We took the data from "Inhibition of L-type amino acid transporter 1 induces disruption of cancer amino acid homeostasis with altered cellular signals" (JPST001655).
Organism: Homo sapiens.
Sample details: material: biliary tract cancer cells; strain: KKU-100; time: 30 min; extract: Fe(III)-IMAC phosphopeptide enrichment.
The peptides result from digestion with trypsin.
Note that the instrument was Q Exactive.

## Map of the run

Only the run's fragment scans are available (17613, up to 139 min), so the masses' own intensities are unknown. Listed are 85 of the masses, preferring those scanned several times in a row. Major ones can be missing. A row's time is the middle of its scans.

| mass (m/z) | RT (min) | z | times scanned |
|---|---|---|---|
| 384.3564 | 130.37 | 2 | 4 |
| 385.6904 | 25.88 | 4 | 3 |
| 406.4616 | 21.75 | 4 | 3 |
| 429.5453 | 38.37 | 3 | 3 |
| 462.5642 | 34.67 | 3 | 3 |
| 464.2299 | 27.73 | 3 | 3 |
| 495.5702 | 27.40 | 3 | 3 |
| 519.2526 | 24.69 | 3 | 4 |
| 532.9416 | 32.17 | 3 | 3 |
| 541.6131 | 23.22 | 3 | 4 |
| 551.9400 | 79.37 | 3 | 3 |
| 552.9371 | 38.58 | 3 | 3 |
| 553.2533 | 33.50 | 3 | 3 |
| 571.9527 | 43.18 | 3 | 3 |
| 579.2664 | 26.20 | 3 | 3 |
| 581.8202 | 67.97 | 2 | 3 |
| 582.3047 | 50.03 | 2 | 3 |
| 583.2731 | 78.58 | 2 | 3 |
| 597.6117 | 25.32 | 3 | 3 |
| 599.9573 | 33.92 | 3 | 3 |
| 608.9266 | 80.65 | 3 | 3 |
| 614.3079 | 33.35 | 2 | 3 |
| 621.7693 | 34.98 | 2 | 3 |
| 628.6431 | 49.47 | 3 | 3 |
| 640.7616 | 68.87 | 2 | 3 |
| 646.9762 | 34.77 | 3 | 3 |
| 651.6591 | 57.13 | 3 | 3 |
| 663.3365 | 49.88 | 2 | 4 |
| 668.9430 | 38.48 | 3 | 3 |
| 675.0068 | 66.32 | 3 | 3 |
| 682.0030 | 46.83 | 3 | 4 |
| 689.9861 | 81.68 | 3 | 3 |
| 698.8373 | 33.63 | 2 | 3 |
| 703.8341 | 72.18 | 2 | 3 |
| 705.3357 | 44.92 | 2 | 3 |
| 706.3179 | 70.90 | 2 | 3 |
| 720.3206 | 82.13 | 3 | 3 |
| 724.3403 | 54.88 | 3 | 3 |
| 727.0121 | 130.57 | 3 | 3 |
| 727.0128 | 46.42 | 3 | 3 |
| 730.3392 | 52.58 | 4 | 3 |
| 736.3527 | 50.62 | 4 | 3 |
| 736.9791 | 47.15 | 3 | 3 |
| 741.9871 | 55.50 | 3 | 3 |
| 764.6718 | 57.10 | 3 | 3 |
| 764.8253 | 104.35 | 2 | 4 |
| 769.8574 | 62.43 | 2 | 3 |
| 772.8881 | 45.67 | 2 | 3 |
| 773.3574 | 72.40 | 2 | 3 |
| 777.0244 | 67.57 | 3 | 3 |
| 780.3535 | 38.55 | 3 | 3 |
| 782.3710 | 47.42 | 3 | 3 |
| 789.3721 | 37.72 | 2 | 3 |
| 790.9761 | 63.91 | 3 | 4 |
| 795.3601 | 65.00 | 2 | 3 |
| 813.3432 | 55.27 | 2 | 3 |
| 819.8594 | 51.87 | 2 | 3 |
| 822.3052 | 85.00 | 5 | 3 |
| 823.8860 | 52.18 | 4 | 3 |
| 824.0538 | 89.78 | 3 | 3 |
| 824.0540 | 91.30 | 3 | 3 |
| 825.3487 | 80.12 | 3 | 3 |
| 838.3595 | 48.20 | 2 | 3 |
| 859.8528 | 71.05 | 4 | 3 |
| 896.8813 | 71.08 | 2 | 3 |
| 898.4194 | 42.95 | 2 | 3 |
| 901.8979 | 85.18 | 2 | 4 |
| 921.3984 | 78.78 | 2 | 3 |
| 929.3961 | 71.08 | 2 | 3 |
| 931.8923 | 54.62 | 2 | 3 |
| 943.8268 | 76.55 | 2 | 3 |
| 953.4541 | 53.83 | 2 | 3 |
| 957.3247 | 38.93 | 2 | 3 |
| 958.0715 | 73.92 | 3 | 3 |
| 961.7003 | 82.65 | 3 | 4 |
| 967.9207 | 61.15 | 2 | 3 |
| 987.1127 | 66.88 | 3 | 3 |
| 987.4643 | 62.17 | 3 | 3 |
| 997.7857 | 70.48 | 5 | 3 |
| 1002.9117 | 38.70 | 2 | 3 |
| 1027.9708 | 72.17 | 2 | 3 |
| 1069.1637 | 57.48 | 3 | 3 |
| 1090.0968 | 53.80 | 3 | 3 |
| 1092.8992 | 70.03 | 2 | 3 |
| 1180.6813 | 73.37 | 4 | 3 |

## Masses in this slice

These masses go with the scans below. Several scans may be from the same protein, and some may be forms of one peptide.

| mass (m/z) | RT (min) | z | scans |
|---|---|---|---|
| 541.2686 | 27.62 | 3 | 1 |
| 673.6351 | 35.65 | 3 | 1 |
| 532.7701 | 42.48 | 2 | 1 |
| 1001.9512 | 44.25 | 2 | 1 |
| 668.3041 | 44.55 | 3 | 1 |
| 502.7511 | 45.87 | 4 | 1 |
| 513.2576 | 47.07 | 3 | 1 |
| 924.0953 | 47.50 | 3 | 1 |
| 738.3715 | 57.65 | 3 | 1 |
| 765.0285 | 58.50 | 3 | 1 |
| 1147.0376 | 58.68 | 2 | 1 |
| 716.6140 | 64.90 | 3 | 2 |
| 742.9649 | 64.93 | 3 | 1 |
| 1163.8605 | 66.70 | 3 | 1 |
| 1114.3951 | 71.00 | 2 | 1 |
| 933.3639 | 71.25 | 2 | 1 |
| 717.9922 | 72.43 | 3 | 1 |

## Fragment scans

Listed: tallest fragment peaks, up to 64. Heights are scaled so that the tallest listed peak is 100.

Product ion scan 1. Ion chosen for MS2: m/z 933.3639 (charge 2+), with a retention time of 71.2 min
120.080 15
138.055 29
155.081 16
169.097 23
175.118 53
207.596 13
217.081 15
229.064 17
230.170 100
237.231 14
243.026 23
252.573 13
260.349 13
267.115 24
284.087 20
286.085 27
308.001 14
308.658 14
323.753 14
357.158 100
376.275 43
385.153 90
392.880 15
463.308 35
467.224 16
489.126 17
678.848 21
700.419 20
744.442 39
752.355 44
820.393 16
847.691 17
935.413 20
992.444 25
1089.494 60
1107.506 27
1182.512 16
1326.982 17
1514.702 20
Peaks accounted for: -
What it could be: unidentified

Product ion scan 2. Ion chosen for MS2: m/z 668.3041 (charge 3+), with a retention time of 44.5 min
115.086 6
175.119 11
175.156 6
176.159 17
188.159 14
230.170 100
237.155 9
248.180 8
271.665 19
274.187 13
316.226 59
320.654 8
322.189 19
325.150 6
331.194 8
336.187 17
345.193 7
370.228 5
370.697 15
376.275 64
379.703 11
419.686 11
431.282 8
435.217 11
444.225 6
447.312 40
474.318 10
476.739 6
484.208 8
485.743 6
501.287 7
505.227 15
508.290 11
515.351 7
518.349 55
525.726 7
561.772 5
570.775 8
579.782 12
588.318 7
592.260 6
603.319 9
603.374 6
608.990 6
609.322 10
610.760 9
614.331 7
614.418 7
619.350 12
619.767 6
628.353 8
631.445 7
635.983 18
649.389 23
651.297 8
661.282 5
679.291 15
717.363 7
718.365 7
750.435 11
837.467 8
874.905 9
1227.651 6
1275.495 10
Peaks accounted for: 230.170 [whole tag], 237.155 [b2++], 271.665 [b3-H3PO4++], 320.654 [b3++], 336.187 [b4-H3PO4++], 376.275 [y1], 419.686 [b5-H3PO4++], 447.312 [y2], 484.208 [b6-H3PO4++], 518.349 [y3], 649.389 [y4], 750.435 [y5], 837.467 [y6]
What it could be:
1) [+229.1629]-SRS[+79.9663]ES[+79.9663]ETSTMAAK[+229.1629]: fair
2) [+229.1629]-SRS[+79.9663]ESET[+79.9663]STMAAK[+229.1629]: speculative
3) [+229.1629]-S[+79.9663]RSES[+79.9663]ETSTMAAK[+229.1629]: speculative
These differ only in where the modification sits.
Protein: Protein ARK2N (ARK2N, Q96B23)

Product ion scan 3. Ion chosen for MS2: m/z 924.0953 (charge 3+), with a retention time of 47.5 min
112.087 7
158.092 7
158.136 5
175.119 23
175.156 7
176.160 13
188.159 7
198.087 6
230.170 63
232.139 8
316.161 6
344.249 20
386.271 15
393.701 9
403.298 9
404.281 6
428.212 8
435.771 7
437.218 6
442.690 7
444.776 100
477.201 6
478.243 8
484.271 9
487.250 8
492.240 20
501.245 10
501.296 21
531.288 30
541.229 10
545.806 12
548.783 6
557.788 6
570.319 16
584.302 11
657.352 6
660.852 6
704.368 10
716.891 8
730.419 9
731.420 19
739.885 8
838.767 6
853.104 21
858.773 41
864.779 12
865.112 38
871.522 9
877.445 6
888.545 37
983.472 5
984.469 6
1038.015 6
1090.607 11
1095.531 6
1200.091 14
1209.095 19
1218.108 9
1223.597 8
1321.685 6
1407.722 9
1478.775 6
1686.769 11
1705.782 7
Peaks accounted for: 112.087 [R-NH3 immonium], 158.092 [y1-NH3], 175.119 [y1], 230.170 [whole tag], 232.139 [y2], 316.161 [y3-NH3], 386.271 [b1], 393.701 [b5-H3PO4++], 435.771 [y6-H2O++], 442.690 [b5++], 444.776 [y6++], 477.201 [b6-H3PO4++], 484.271 [b2-NH3], 501.296 [b2], 531.288 [y5], 541.229 [b7-H3PO4++], 545.806 [y8++], 570.319 [b3-H3PO4], 657.352 [b4-H3PO4], 660.852 [y10++], 704.368 [y11++], 739.885 [y12++], 871.522 [y6-NH3], 888.545 [y6], 1090.607 [y8], 1407.722 [y11], 1478.775 [y12]
What it could be:
1) [+229.1629]-RDS[+79.9663]SES[+79.9663]QLASTESDK[+229.1629]PTTGR: fair
2) [+229.1629]-RDSS[+79.9663]ES[+79.9663]QLASTESDK[+229.1629]PTTGR: speculative
These differ only in where the modification sits.
Protein: Protein ARK2N (ARK2N, Q96B23)

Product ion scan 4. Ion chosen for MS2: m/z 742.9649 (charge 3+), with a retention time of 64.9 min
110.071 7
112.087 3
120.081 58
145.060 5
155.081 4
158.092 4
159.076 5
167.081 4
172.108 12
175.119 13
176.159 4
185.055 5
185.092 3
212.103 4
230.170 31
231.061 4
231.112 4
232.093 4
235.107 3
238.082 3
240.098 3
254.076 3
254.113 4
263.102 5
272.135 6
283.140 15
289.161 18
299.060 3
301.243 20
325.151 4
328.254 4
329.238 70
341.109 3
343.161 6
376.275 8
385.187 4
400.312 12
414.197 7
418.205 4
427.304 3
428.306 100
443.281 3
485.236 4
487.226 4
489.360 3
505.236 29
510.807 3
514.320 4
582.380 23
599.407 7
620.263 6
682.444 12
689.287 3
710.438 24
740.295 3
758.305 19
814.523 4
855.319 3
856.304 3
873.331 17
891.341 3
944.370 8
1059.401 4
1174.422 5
Peaks accounted for: 112.087 [R-NH3 immonium], 120.081 [F immonium], 155.081 [int PG], 158.092 [y1-NH3], 175.119 [y1], 230.170 [whole tag], 231.061 [int DD], 235.107 [int FD-CO], 263.102 [int FD], 272.135 [y2-NH3], 283.140 [int PGQ], 289.161 [y2], 301.243 [a1], 329.238 [b1], 400.312 [a2], 418.205 [y3], 428.306 [b2], 487.226 [y4-H2O], 505.236 [y4], 582.380 [b4], 620.263 [y5], 682.444 [a5], 689.287 [y6-H3PO4], 710.438 [b5]
What it could be:
1) [+229.1629]-VVPGQFDDADS[+79.9663]S[+79.9663]DSENR: firm
Protein: Serine/threonine-protein kinase RIO1 (RIOK1, Q9BRS2)

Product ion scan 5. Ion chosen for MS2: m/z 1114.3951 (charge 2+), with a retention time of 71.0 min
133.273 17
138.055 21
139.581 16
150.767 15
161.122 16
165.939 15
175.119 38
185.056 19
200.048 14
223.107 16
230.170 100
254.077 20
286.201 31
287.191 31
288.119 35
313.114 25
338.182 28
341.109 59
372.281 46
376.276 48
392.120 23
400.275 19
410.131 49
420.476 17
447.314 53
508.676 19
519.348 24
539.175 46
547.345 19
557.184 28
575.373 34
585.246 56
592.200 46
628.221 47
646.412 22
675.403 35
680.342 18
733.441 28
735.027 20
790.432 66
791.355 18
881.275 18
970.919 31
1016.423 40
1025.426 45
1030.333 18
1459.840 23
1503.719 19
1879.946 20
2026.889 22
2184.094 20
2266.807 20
Peaks accounted for: 175.119 [y1], 230.170 [whole tag], 287.191 [b1], 338.182 [y2], 372.281 [a2], 400.275 [b2], 519.348 [a3], 547.345 [b3], 585.246 [y4], 675.403 [b4], 790.432 [b5]
What it could be:
1) [+229.1629]-GLFQDEDS[+79.9663]C[+57.0215]S[+79.9663]DC[+57.0215]SYR: good
Protein: SHC SH2 domain-binding protein 1 (SHCBP1, Q8NEM2)

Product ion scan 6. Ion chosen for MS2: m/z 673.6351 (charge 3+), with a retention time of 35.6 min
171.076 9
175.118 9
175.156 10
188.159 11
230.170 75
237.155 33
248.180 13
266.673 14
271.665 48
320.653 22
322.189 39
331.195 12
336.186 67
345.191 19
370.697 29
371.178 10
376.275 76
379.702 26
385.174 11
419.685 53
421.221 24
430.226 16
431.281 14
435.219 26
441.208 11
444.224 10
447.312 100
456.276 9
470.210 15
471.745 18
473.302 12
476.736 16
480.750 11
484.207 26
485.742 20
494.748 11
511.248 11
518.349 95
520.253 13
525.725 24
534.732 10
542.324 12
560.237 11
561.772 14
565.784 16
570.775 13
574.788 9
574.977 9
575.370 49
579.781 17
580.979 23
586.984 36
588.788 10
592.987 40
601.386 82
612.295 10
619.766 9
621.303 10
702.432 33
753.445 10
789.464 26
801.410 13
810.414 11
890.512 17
Peaks accounted for: 230.170 [whole tag], 237.155 [b2++], 271.665 [b3-H3PO4++], 320.653 [b3++], 336.186 [b4-H3PO4++], 376.275 [y1], 385.174 [b4++], 419.685 [b5-H3PO4++], 447.312 [y2], 456.276 [b2-NH3], 473.302 [b2], 484.207 [b6-H3PO4++], 518.349 [y3], 534.732 [b7-H3PO4++], 542.324 [b3-H3PO4], 601.386 [y4-CH4SO], 702.432 [y5-CH4SO], 789.464 [y6-CH4SO], 890.512 [y7-CH4SO]
What it could be:
1) [+229.1629]-SRS[+79.9663]ES[+79.9663]ETSTM[+15.9949]AAK[+229.1629]: fair
2) [+229.1629]-SRS[+79.9663]ESET[+79.9663]STM[+15.9949]AAK[+229.1629]: speculative
3) [+229.1629]-SRS[+79.9663]ESETS[+79.9663]TM[+15.9949]AAK[+229.1629]: speculative
4) [+229.1629]-SRS[+79.9663]ESETST[+79.9663]M[+15.9949]AAK[+229.1629]: speculative
These differ only in where the modification sits.
Protein: Protein ARK2N (ARK2N, Q96B23)

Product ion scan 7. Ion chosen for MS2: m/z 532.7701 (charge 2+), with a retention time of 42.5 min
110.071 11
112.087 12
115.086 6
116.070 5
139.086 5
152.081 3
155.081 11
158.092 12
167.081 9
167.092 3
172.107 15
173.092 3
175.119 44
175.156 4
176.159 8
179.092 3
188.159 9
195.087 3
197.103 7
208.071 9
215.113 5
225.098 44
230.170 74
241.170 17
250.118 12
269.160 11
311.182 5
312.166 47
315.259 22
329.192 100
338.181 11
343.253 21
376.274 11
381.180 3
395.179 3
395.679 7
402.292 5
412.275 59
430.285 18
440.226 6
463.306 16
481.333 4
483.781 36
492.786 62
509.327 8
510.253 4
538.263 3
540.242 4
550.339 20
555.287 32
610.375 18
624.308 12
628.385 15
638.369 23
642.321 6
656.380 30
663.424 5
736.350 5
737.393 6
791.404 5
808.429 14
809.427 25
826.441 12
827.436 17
Peaks accounted for: 112.087 [R-NH3 immonium], 155.081 [int PG], 158.092 [y1-NH3], 175.119 [y1], 215.113 [y2-NH3], 230.170 [whole tag], 311.182 [y3-H2O], 312.166 [y3-NH3], 315.259 [a1], 329.192 [y3], 343.253 [b1], 412.275 [b2-H3PO4], 440.226 [y4-H2O], 483.781 [prec-H3PO4++], 509.327 [b3-H3PO4], 510.253 [b2], 538.263 [y5-NH3], 555.287 [y5], 624.308 [y6-H3PO4], 638.369 [b4-H3PO4], 736.350 [b4]
What it could be:
1) [+229.1629]-LS[+79.9663]PEPGR: firm
Protein: Box C/D snoRNA protein 1 (ZNHIT6, Q9NWK9)

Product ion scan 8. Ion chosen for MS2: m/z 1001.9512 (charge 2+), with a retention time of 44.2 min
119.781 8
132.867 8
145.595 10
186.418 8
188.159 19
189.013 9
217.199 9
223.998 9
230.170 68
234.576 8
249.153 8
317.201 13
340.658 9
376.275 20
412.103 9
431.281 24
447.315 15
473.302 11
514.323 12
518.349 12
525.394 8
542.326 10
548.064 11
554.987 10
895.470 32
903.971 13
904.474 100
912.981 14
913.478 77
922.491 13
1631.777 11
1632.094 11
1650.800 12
Peaks accounted for: 230.170 [whole tag], 317.201 [b1], 376.275 [y1], 447.315 [y2], 473.302 [b2], 518.349 [y3], 542.326 [b3-H3PO4]
What it could be:
1) [+229.1629]-SRS[+79.9663]ES[+79.9663]ETSTMAAK[+229.1629]: speculative
2) [+229.1629]-SRS[+79.9663]ESETS[+79.9663]TMAAK[+229.1629]: speculative
3) [+229.1629]-SRS[+79.9663]ESET[+79.9663]STMAAK[+229.1629]: speculative
4) [+229.1629]-SRS[+79.9663]ESETST[+79.9663]MAAK[+229.1629]: speculative
These differ only in where the modification sits.
Protein: Protein ARK2N (ARK2N, Q96B23), if the peptide is right

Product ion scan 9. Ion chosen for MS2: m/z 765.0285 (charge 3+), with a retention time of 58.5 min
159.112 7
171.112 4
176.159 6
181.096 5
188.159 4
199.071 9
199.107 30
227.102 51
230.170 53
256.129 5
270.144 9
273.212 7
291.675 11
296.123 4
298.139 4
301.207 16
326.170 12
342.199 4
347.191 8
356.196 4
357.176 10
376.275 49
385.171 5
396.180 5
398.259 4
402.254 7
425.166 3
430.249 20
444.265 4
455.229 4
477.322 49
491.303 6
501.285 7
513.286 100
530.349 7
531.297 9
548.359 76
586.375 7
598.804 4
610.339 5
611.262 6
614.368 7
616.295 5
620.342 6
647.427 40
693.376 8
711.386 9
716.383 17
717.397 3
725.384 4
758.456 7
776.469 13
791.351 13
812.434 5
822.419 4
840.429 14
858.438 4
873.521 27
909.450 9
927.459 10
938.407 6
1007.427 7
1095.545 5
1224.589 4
Peaks accounted for: 171.112 [int VA], 181.096 [int PT-H2O], 199.107 [int PT], 227.102 [int EP], 230.170 [whole tag], 273.212 [a1], 301.207 [b1], 326.170 [int PEV], 376.275 [y1], 402.254 [a2], 430.249 [b2], 477.322 [y2], 513.286 [b3-H3PO4], 530.349 [y3-H2O], 548.359 [y3], 610.339 [b4-H3PO4], 611.262 [b3], 647.427 [y4], 711.386 [b5-H3PO4], 758.456 [y5-H2O], 776.469 [y5], 791.351 [b5-H2O], 840.429 [b6-H3PO4], 873.521 [y6], 927.459 [b7-H3PO4], 938.407 [b6], 1007.427 [b7-H2O]
What it could be:
1) [+229.1629]-AET[+79.9663]PTESVS[+79.9663]EPEVATK[+229.1629]: good
2) [+229.1629]-AET[+79.9663]PTES[+79.9663]VSEPEVATK[+229.1629]: speculative
These differ only in where the modification sits.
Protein: DNA ligase 1 (LIG1, P18858)

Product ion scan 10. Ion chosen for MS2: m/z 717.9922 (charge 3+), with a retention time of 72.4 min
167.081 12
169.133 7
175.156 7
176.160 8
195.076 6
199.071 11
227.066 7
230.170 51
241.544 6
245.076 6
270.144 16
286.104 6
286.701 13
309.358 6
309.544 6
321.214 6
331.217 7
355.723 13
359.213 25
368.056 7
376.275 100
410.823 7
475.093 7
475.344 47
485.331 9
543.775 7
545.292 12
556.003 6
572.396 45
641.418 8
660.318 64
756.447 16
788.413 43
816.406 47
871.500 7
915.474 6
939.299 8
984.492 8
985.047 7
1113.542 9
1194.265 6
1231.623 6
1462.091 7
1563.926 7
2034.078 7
Peaks accounted for: 230.170 [whole tag], 286.701 [y3++], 321.214 [y4-H2O++], 331.217 [a1], 359.213 [b1], 376.275 [y1], 475.344 [y2], 545.292 [b2], 572.396 [y3], 641.418 [y4-H2O], 660.318 [b3], 756.447 [y5-H2O], 788.413 [a5], 816.406 [b5], 915.474 [b6], 984.492 [b7-H3PO4], 1113.542 [b8-H3PO4]
What it could be:
1) [+229.1629]-EWN[+0.9840]GVVS[+79.9663]ES[+79.9663]DSPVK[+229.1629]: tentative
Protein: DNA ligase 1 (LIG1, P18858), if the peptide is right

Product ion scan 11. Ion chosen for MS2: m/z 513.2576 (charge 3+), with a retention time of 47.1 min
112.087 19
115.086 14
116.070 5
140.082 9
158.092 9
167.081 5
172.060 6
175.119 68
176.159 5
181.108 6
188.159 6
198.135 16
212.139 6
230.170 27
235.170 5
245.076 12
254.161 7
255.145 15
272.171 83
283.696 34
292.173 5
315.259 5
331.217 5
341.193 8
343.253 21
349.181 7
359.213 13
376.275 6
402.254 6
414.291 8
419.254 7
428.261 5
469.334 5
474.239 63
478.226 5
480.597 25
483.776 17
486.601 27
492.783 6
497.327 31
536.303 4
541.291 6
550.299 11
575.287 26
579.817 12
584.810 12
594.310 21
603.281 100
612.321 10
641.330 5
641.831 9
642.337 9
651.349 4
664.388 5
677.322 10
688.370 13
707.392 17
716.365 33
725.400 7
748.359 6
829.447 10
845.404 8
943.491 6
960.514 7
Peaks accounted for: 112.087 [R-NH3 immonium], 158.092 [y1-NH3], 175.119 [y1], 230.170 [whole tag], 245.076 [int DE], 254.161 [y2-H2O], 255.145 [y2-NH3], 272.171 [y2], 331.217 [a1], 341.193 [y3-H3PO4], 359.213 [b1], 419.254 [y7-H3PO4++], 474.239 [b2], 480.597 [prec-H3PO4+++], 483.776 [y8-H3PO4++], 541.291 [b7-H2O++], 550.299 [b7++], 575.287 [a3], 584.810 [b8-H3PO4++], 603.281 [b3], 688.370 [a4], 716.365 [b4], 829.447 [b5], 943.491 [b6]
What it could be:
1) [+229.1629]-EDEILNRS[+79.9663]PR: firm
Protein: Calnexin (CANX, P27824)

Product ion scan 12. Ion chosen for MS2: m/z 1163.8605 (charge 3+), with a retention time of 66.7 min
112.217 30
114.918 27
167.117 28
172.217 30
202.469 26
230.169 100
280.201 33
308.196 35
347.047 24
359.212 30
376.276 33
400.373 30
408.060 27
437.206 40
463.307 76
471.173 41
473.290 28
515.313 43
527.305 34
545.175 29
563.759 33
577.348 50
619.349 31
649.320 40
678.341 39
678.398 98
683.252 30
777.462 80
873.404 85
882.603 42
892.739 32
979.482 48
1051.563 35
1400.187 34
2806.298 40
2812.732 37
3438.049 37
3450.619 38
Peaks accounted for: 230.169 [whole tag], 308.196 [int PLP], 359.212 [b1], 376.276 [y1], 437.206 [b5-H3PO4++], 463.307 [y2], 471.173 [int PEDE], 515.313 [b2], 577.348 [y3], 649.320 [int PPLPED], 678.398 [y4], 777.462 [y5], 873.404 [b5-H3PO4]
What it could be:
1) [+229.1629]-EREC[+57.0215]S[+79.9663]PSS[+79.9663]PLPPLPEDEEGSEVTNSK[+229.1629] with an M+1 precursor: tentative
2) [+229.1629]-EREC[+57.0215]S[+79.9663]PSSPLPPLPEDEEGS[+79.9663]EVTNSK[+229.1629] with an M+1 precursor: speculative
3) [+229.1629]-EREC[+57.0215]S[+79.9663]PS[+79.9663]SPLPPLPEDEEGSEVTNSK[+229.1629] with an M+1 precursor: speculative
These differ only in where the modification sits.
Protein: Protein lin-37 homolog (LIN37, Q96GY3)

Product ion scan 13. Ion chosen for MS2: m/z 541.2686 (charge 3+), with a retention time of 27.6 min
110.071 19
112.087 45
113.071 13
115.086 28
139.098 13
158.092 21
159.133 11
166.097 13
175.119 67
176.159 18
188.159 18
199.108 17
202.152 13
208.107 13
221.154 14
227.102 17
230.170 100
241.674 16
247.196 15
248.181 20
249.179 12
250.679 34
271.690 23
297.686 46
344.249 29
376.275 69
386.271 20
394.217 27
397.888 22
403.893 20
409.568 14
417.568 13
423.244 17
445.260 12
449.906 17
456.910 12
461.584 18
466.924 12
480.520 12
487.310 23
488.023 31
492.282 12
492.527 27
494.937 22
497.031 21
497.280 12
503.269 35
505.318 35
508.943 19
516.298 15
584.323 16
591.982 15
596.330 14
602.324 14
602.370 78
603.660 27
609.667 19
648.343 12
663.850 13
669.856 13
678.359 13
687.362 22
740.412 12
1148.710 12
Peaks accounted for: -
What it could be: unidentified

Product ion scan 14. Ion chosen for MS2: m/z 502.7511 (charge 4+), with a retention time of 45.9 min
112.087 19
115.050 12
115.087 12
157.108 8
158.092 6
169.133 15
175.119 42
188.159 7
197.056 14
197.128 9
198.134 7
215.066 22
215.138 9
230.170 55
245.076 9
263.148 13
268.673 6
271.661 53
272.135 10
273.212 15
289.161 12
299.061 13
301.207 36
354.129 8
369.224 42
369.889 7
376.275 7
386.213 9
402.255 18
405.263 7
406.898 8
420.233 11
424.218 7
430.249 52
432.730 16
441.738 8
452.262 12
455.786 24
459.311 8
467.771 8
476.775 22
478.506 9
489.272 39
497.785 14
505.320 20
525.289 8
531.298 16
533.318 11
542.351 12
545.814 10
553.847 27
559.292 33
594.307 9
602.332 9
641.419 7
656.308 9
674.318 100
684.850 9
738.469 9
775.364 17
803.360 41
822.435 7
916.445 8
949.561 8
Peaks accounted for: 112.087 [R-NH3 immonium], 157.108 [y1-H2O], 158.092 [y1-NH3], 175.119 [y1], 230.170 [whole tag], 245.076 [int ED], 263.148 [y4-NH3++], 271.661 [y4++], 272.135 [y2-NH3], 273.212 [a1], 289.161 [y2], 301.207 [b1], 402.255 [a2], 430.249 [b2], 497.785 [y8-H3PO4++], 525.289 [y4-NH3], 531.298 [a3], 559.292 [b3], 594.307 [y9-H2O++], 656.308 [b4-H2O], 674.318 [b4], 684.850 [b10-H3PO4++], 775.364 [a5], 803.360 [b5], 916.445 [b6]
What it could be:
1) [+229.1629]-AEEDEILNRS[+79.9663]PRNR: firm
Protein: Calnexin (CANX, P27824)

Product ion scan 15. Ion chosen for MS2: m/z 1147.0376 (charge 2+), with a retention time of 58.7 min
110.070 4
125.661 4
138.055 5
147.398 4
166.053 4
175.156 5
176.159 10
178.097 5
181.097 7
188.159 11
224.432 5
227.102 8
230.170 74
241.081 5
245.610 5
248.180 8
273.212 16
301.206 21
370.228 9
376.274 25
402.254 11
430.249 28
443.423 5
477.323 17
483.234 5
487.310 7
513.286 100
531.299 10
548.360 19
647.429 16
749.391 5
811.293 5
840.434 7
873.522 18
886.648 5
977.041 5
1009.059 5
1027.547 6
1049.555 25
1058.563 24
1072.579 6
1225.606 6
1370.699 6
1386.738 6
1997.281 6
Peaks accounted for: 227.102 [int EP], 230.170 [whole tag], 273.212 [a1], 301.206 [b1], 376.274 [y1], 402.254 [a2], 430.249 [b2], 477.323 [y2], 513.286 [b3-H3PO4], 548.360 [y3], 647.429 [y4], 840.434 [b6-H3PO4], 873.522 [y6], 1072.579 [y8-NH3], 1386.738 [y11-H3PO4]
What it could be:
1) [+229.1629]-AET[+79.9663]PTES[+79.9663]VSEPEVATK[+229.1629]: speculative
2) [+229.1629]-AETPT[+79.9663]ES[+79.9663]VSEPEVATK[+229.1629]: speculative
3) [+229.1629]-AET[+79.9663]PTESVS[+79.9663]EPEVATK[+229.1629]: speculative
4) [+229.1629]-AETPT[+79.9663]ESVS[+79.9663]EPEVATK[+229.1629]: speculative
These differ only in where the modification sits.
Protein: DNA ligase 1 (LIG1, P18858)

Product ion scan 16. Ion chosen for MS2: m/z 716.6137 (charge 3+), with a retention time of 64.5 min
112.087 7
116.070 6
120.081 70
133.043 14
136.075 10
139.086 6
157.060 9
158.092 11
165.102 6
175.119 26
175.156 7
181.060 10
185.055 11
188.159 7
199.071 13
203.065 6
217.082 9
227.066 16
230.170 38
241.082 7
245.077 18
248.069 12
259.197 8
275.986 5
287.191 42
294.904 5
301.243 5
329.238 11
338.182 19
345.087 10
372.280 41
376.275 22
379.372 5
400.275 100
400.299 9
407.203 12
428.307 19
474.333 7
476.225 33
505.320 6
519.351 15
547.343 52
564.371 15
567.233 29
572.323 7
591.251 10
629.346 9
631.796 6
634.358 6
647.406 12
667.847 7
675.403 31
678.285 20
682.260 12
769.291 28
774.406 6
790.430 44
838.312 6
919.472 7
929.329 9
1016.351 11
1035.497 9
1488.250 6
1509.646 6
Against scan 5, the neutral mass is about 79.96 Da lighter. Shared peaks include that scan's b1, b2, b3, b4, b5, y1 and y2.
Peaks accounted for: 112.087 [R-NH3 immonium], 120.081 [F immonium], 133.043 [C(cam) immonium], 136.075 [Y immonium], 158.092 [y1-NH3], 175.119 [y1], 185.055 [int DS-H2O], 203.065 [int DS], 217.082 [int DE-CO], 227.066 [int DE-H2O], 230.170 [whole tag], 245.077 [int DE], 248.069 [int SC[+57.0215]], 259.197 [a1], 287.191 [b1], 338.182 [y2], 372.280 [a2], 400.275 [b2], 407.203 [y3-H3PO4], 519.351 [a3], 547.343 [b3], 567.233 [y4-H3PO4], 647.406 [a4], 675.403 [b4], 682.260 [y5-H3PO4], 769.291 [y6-H3PO4], 790.430 [b5], 919.472 [b6], 929.329 [y7-H3PO4], 1016.351 [y8-H3PO4]
What it could be:
1) [+229.1629]-GLFQDEDSC[+57.0215]SDC[+57.0215]S[+79.9663]YR: firm
Protein: SHC SH2 domain-binding protein 1 (SHCBP1, Q8NEM2)

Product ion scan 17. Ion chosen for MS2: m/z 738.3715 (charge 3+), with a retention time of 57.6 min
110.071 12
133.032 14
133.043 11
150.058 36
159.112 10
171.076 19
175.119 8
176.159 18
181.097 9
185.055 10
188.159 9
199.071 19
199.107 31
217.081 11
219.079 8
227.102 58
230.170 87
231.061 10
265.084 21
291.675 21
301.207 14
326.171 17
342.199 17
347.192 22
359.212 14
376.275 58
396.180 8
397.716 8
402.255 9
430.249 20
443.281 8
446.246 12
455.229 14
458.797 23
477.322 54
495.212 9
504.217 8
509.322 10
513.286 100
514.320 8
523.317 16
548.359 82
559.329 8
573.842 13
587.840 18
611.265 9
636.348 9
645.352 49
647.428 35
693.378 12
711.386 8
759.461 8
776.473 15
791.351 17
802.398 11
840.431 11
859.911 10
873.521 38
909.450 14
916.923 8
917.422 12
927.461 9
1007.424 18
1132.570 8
Against scan 9, this peptide measures about 79.97 Da lighter. Recurring here: scan 9's b2, b3, y1, y2, y3, y4, y5 and y6.
Peaks accounted for: 230.170 [whole tag], 301.207 [b1], 326.171 [int PEV], 376.275 [y1], 402.255 [a2], 430.249 [b2], 477.322 [y2], 513.286 [b3-H3PO4], 548.359 [y3], 611.265 [b3], 647.428 [y4], 711.386 [b5-H3PO4], 776.473 [y5], 791.351 [b5-H2O], 840.431 [b6-H3PO4], 873.521 [y6], 927.461 [b7-H3PO4], 1007.424 [b7-H2O]
What it could be:
1) [+229.1629]-AET[+79.9663]PTESVSEPEVATK[+229.1629]: firm
Protein: DNA ligase 1 (LIG1, P18858)

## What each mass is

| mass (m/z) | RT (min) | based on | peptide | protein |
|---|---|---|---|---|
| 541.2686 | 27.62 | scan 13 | unknown | - |
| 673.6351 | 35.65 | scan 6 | [+229.1629]-SRS[+79.9663]ES[+79.9663]ETSTM[+15.9949]AAK[+229.1629] (site uncertain) | ARK2N |
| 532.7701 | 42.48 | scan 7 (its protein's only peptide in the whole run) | [+229.1629]-LS[+79.9663]PEPGR | ZNHIT6 (rests on one peptide) |
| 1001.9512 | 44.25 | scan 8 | [+229.1629]-SRS[+79.9663]ES[+79.9663]ETSTMAAK[+229.1629] (only a guess) | ARK2N, if the peptide is right |
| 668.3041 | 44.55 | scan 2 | [+229.1629]-SRS[+79.9663]ES[+79.9663]ETSTMAAK[+229.1629] (site uncertain) | ARK2N |
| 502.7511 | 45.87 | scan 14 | [+229.1629]-AEEDEILNRS[+79.9663]PRNR | CANX |
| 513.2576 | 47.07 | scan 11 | [+229.1629]-EDEILNRS[+79.9663]PR | CANX |
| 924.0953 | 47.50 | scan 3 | [+229.1629]-RDS[+79.9663]SES[+79.9663]QLASTESDK[+229.1629]PTTGR (site uncertain) | ARK2N |
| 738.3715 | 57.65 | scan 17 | [+229.1629]-AET[+79.9663]PTESVSEPEVATK[+229.1629] | LIG1 |
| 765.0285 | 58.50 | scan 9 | [+229.1629]-AET[+79.9663]PTESVS[+79.9663]EPEVATK[+229.1629] (site uncertain) | LIG1 |
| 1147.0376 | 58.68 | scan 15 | [+229.1629]-AET[+79.9663]PTES[+79.9663]VSEPEVATK[+229.1629] (site uncertain) | LIG1 |
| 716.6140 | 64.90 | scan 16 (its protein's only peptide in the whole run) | [+229.1629]-GLFQDEDSC[+57.0215]SDC[+57.0215]S[+79.9663]YR | SHCBP1 (rests on one peptide) |
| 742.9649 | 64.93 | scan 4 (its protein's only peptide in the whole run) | [+229.1629]-VVPGQFDDADS[+79.9663]S[+79.9663]DSENR | RIOK1 (rests on one peptide) |
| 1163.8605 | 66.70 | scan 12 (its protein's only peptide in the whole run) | [+229.1629]-EREC[+57.0215]S[+79.9663]PSS[+79.9663]PLPPLPEDEEGSEVTNSK[+229.1629] with an M+1 precursor (site uncertain) | LIN37 (rests on one peptide) |
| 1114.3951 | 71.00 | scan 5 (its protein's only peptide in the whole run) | [+229.1629]-GLFQDEDS[+79.9663]C[+57.0215]S[+79.9663]DC[+57.0215]SYR | SHCBP1 (rests on one peptide) |
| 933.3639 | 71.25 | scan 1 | unknown | - |
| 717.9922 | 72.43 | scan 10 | [+229.1629]-EWN[+0.9840]GVVS[+79.9663]ES[+79.9663]DSPVK[+229.1629] (only a guess) | LIG1, if the peptide is right |

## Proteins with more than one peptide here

- Scans 2, 3 and 6: 2 peptides of Protein ARK2N (ARK2N, Q96B23). These scans cover residues 64-83 and 143-155 of its 404 residues. Scan 8 may belong here too.
- Scans 11 and 14: 2 peptides of Calnexin (CANX, P27824). These scans cover residues 574-587 of its 592 residues.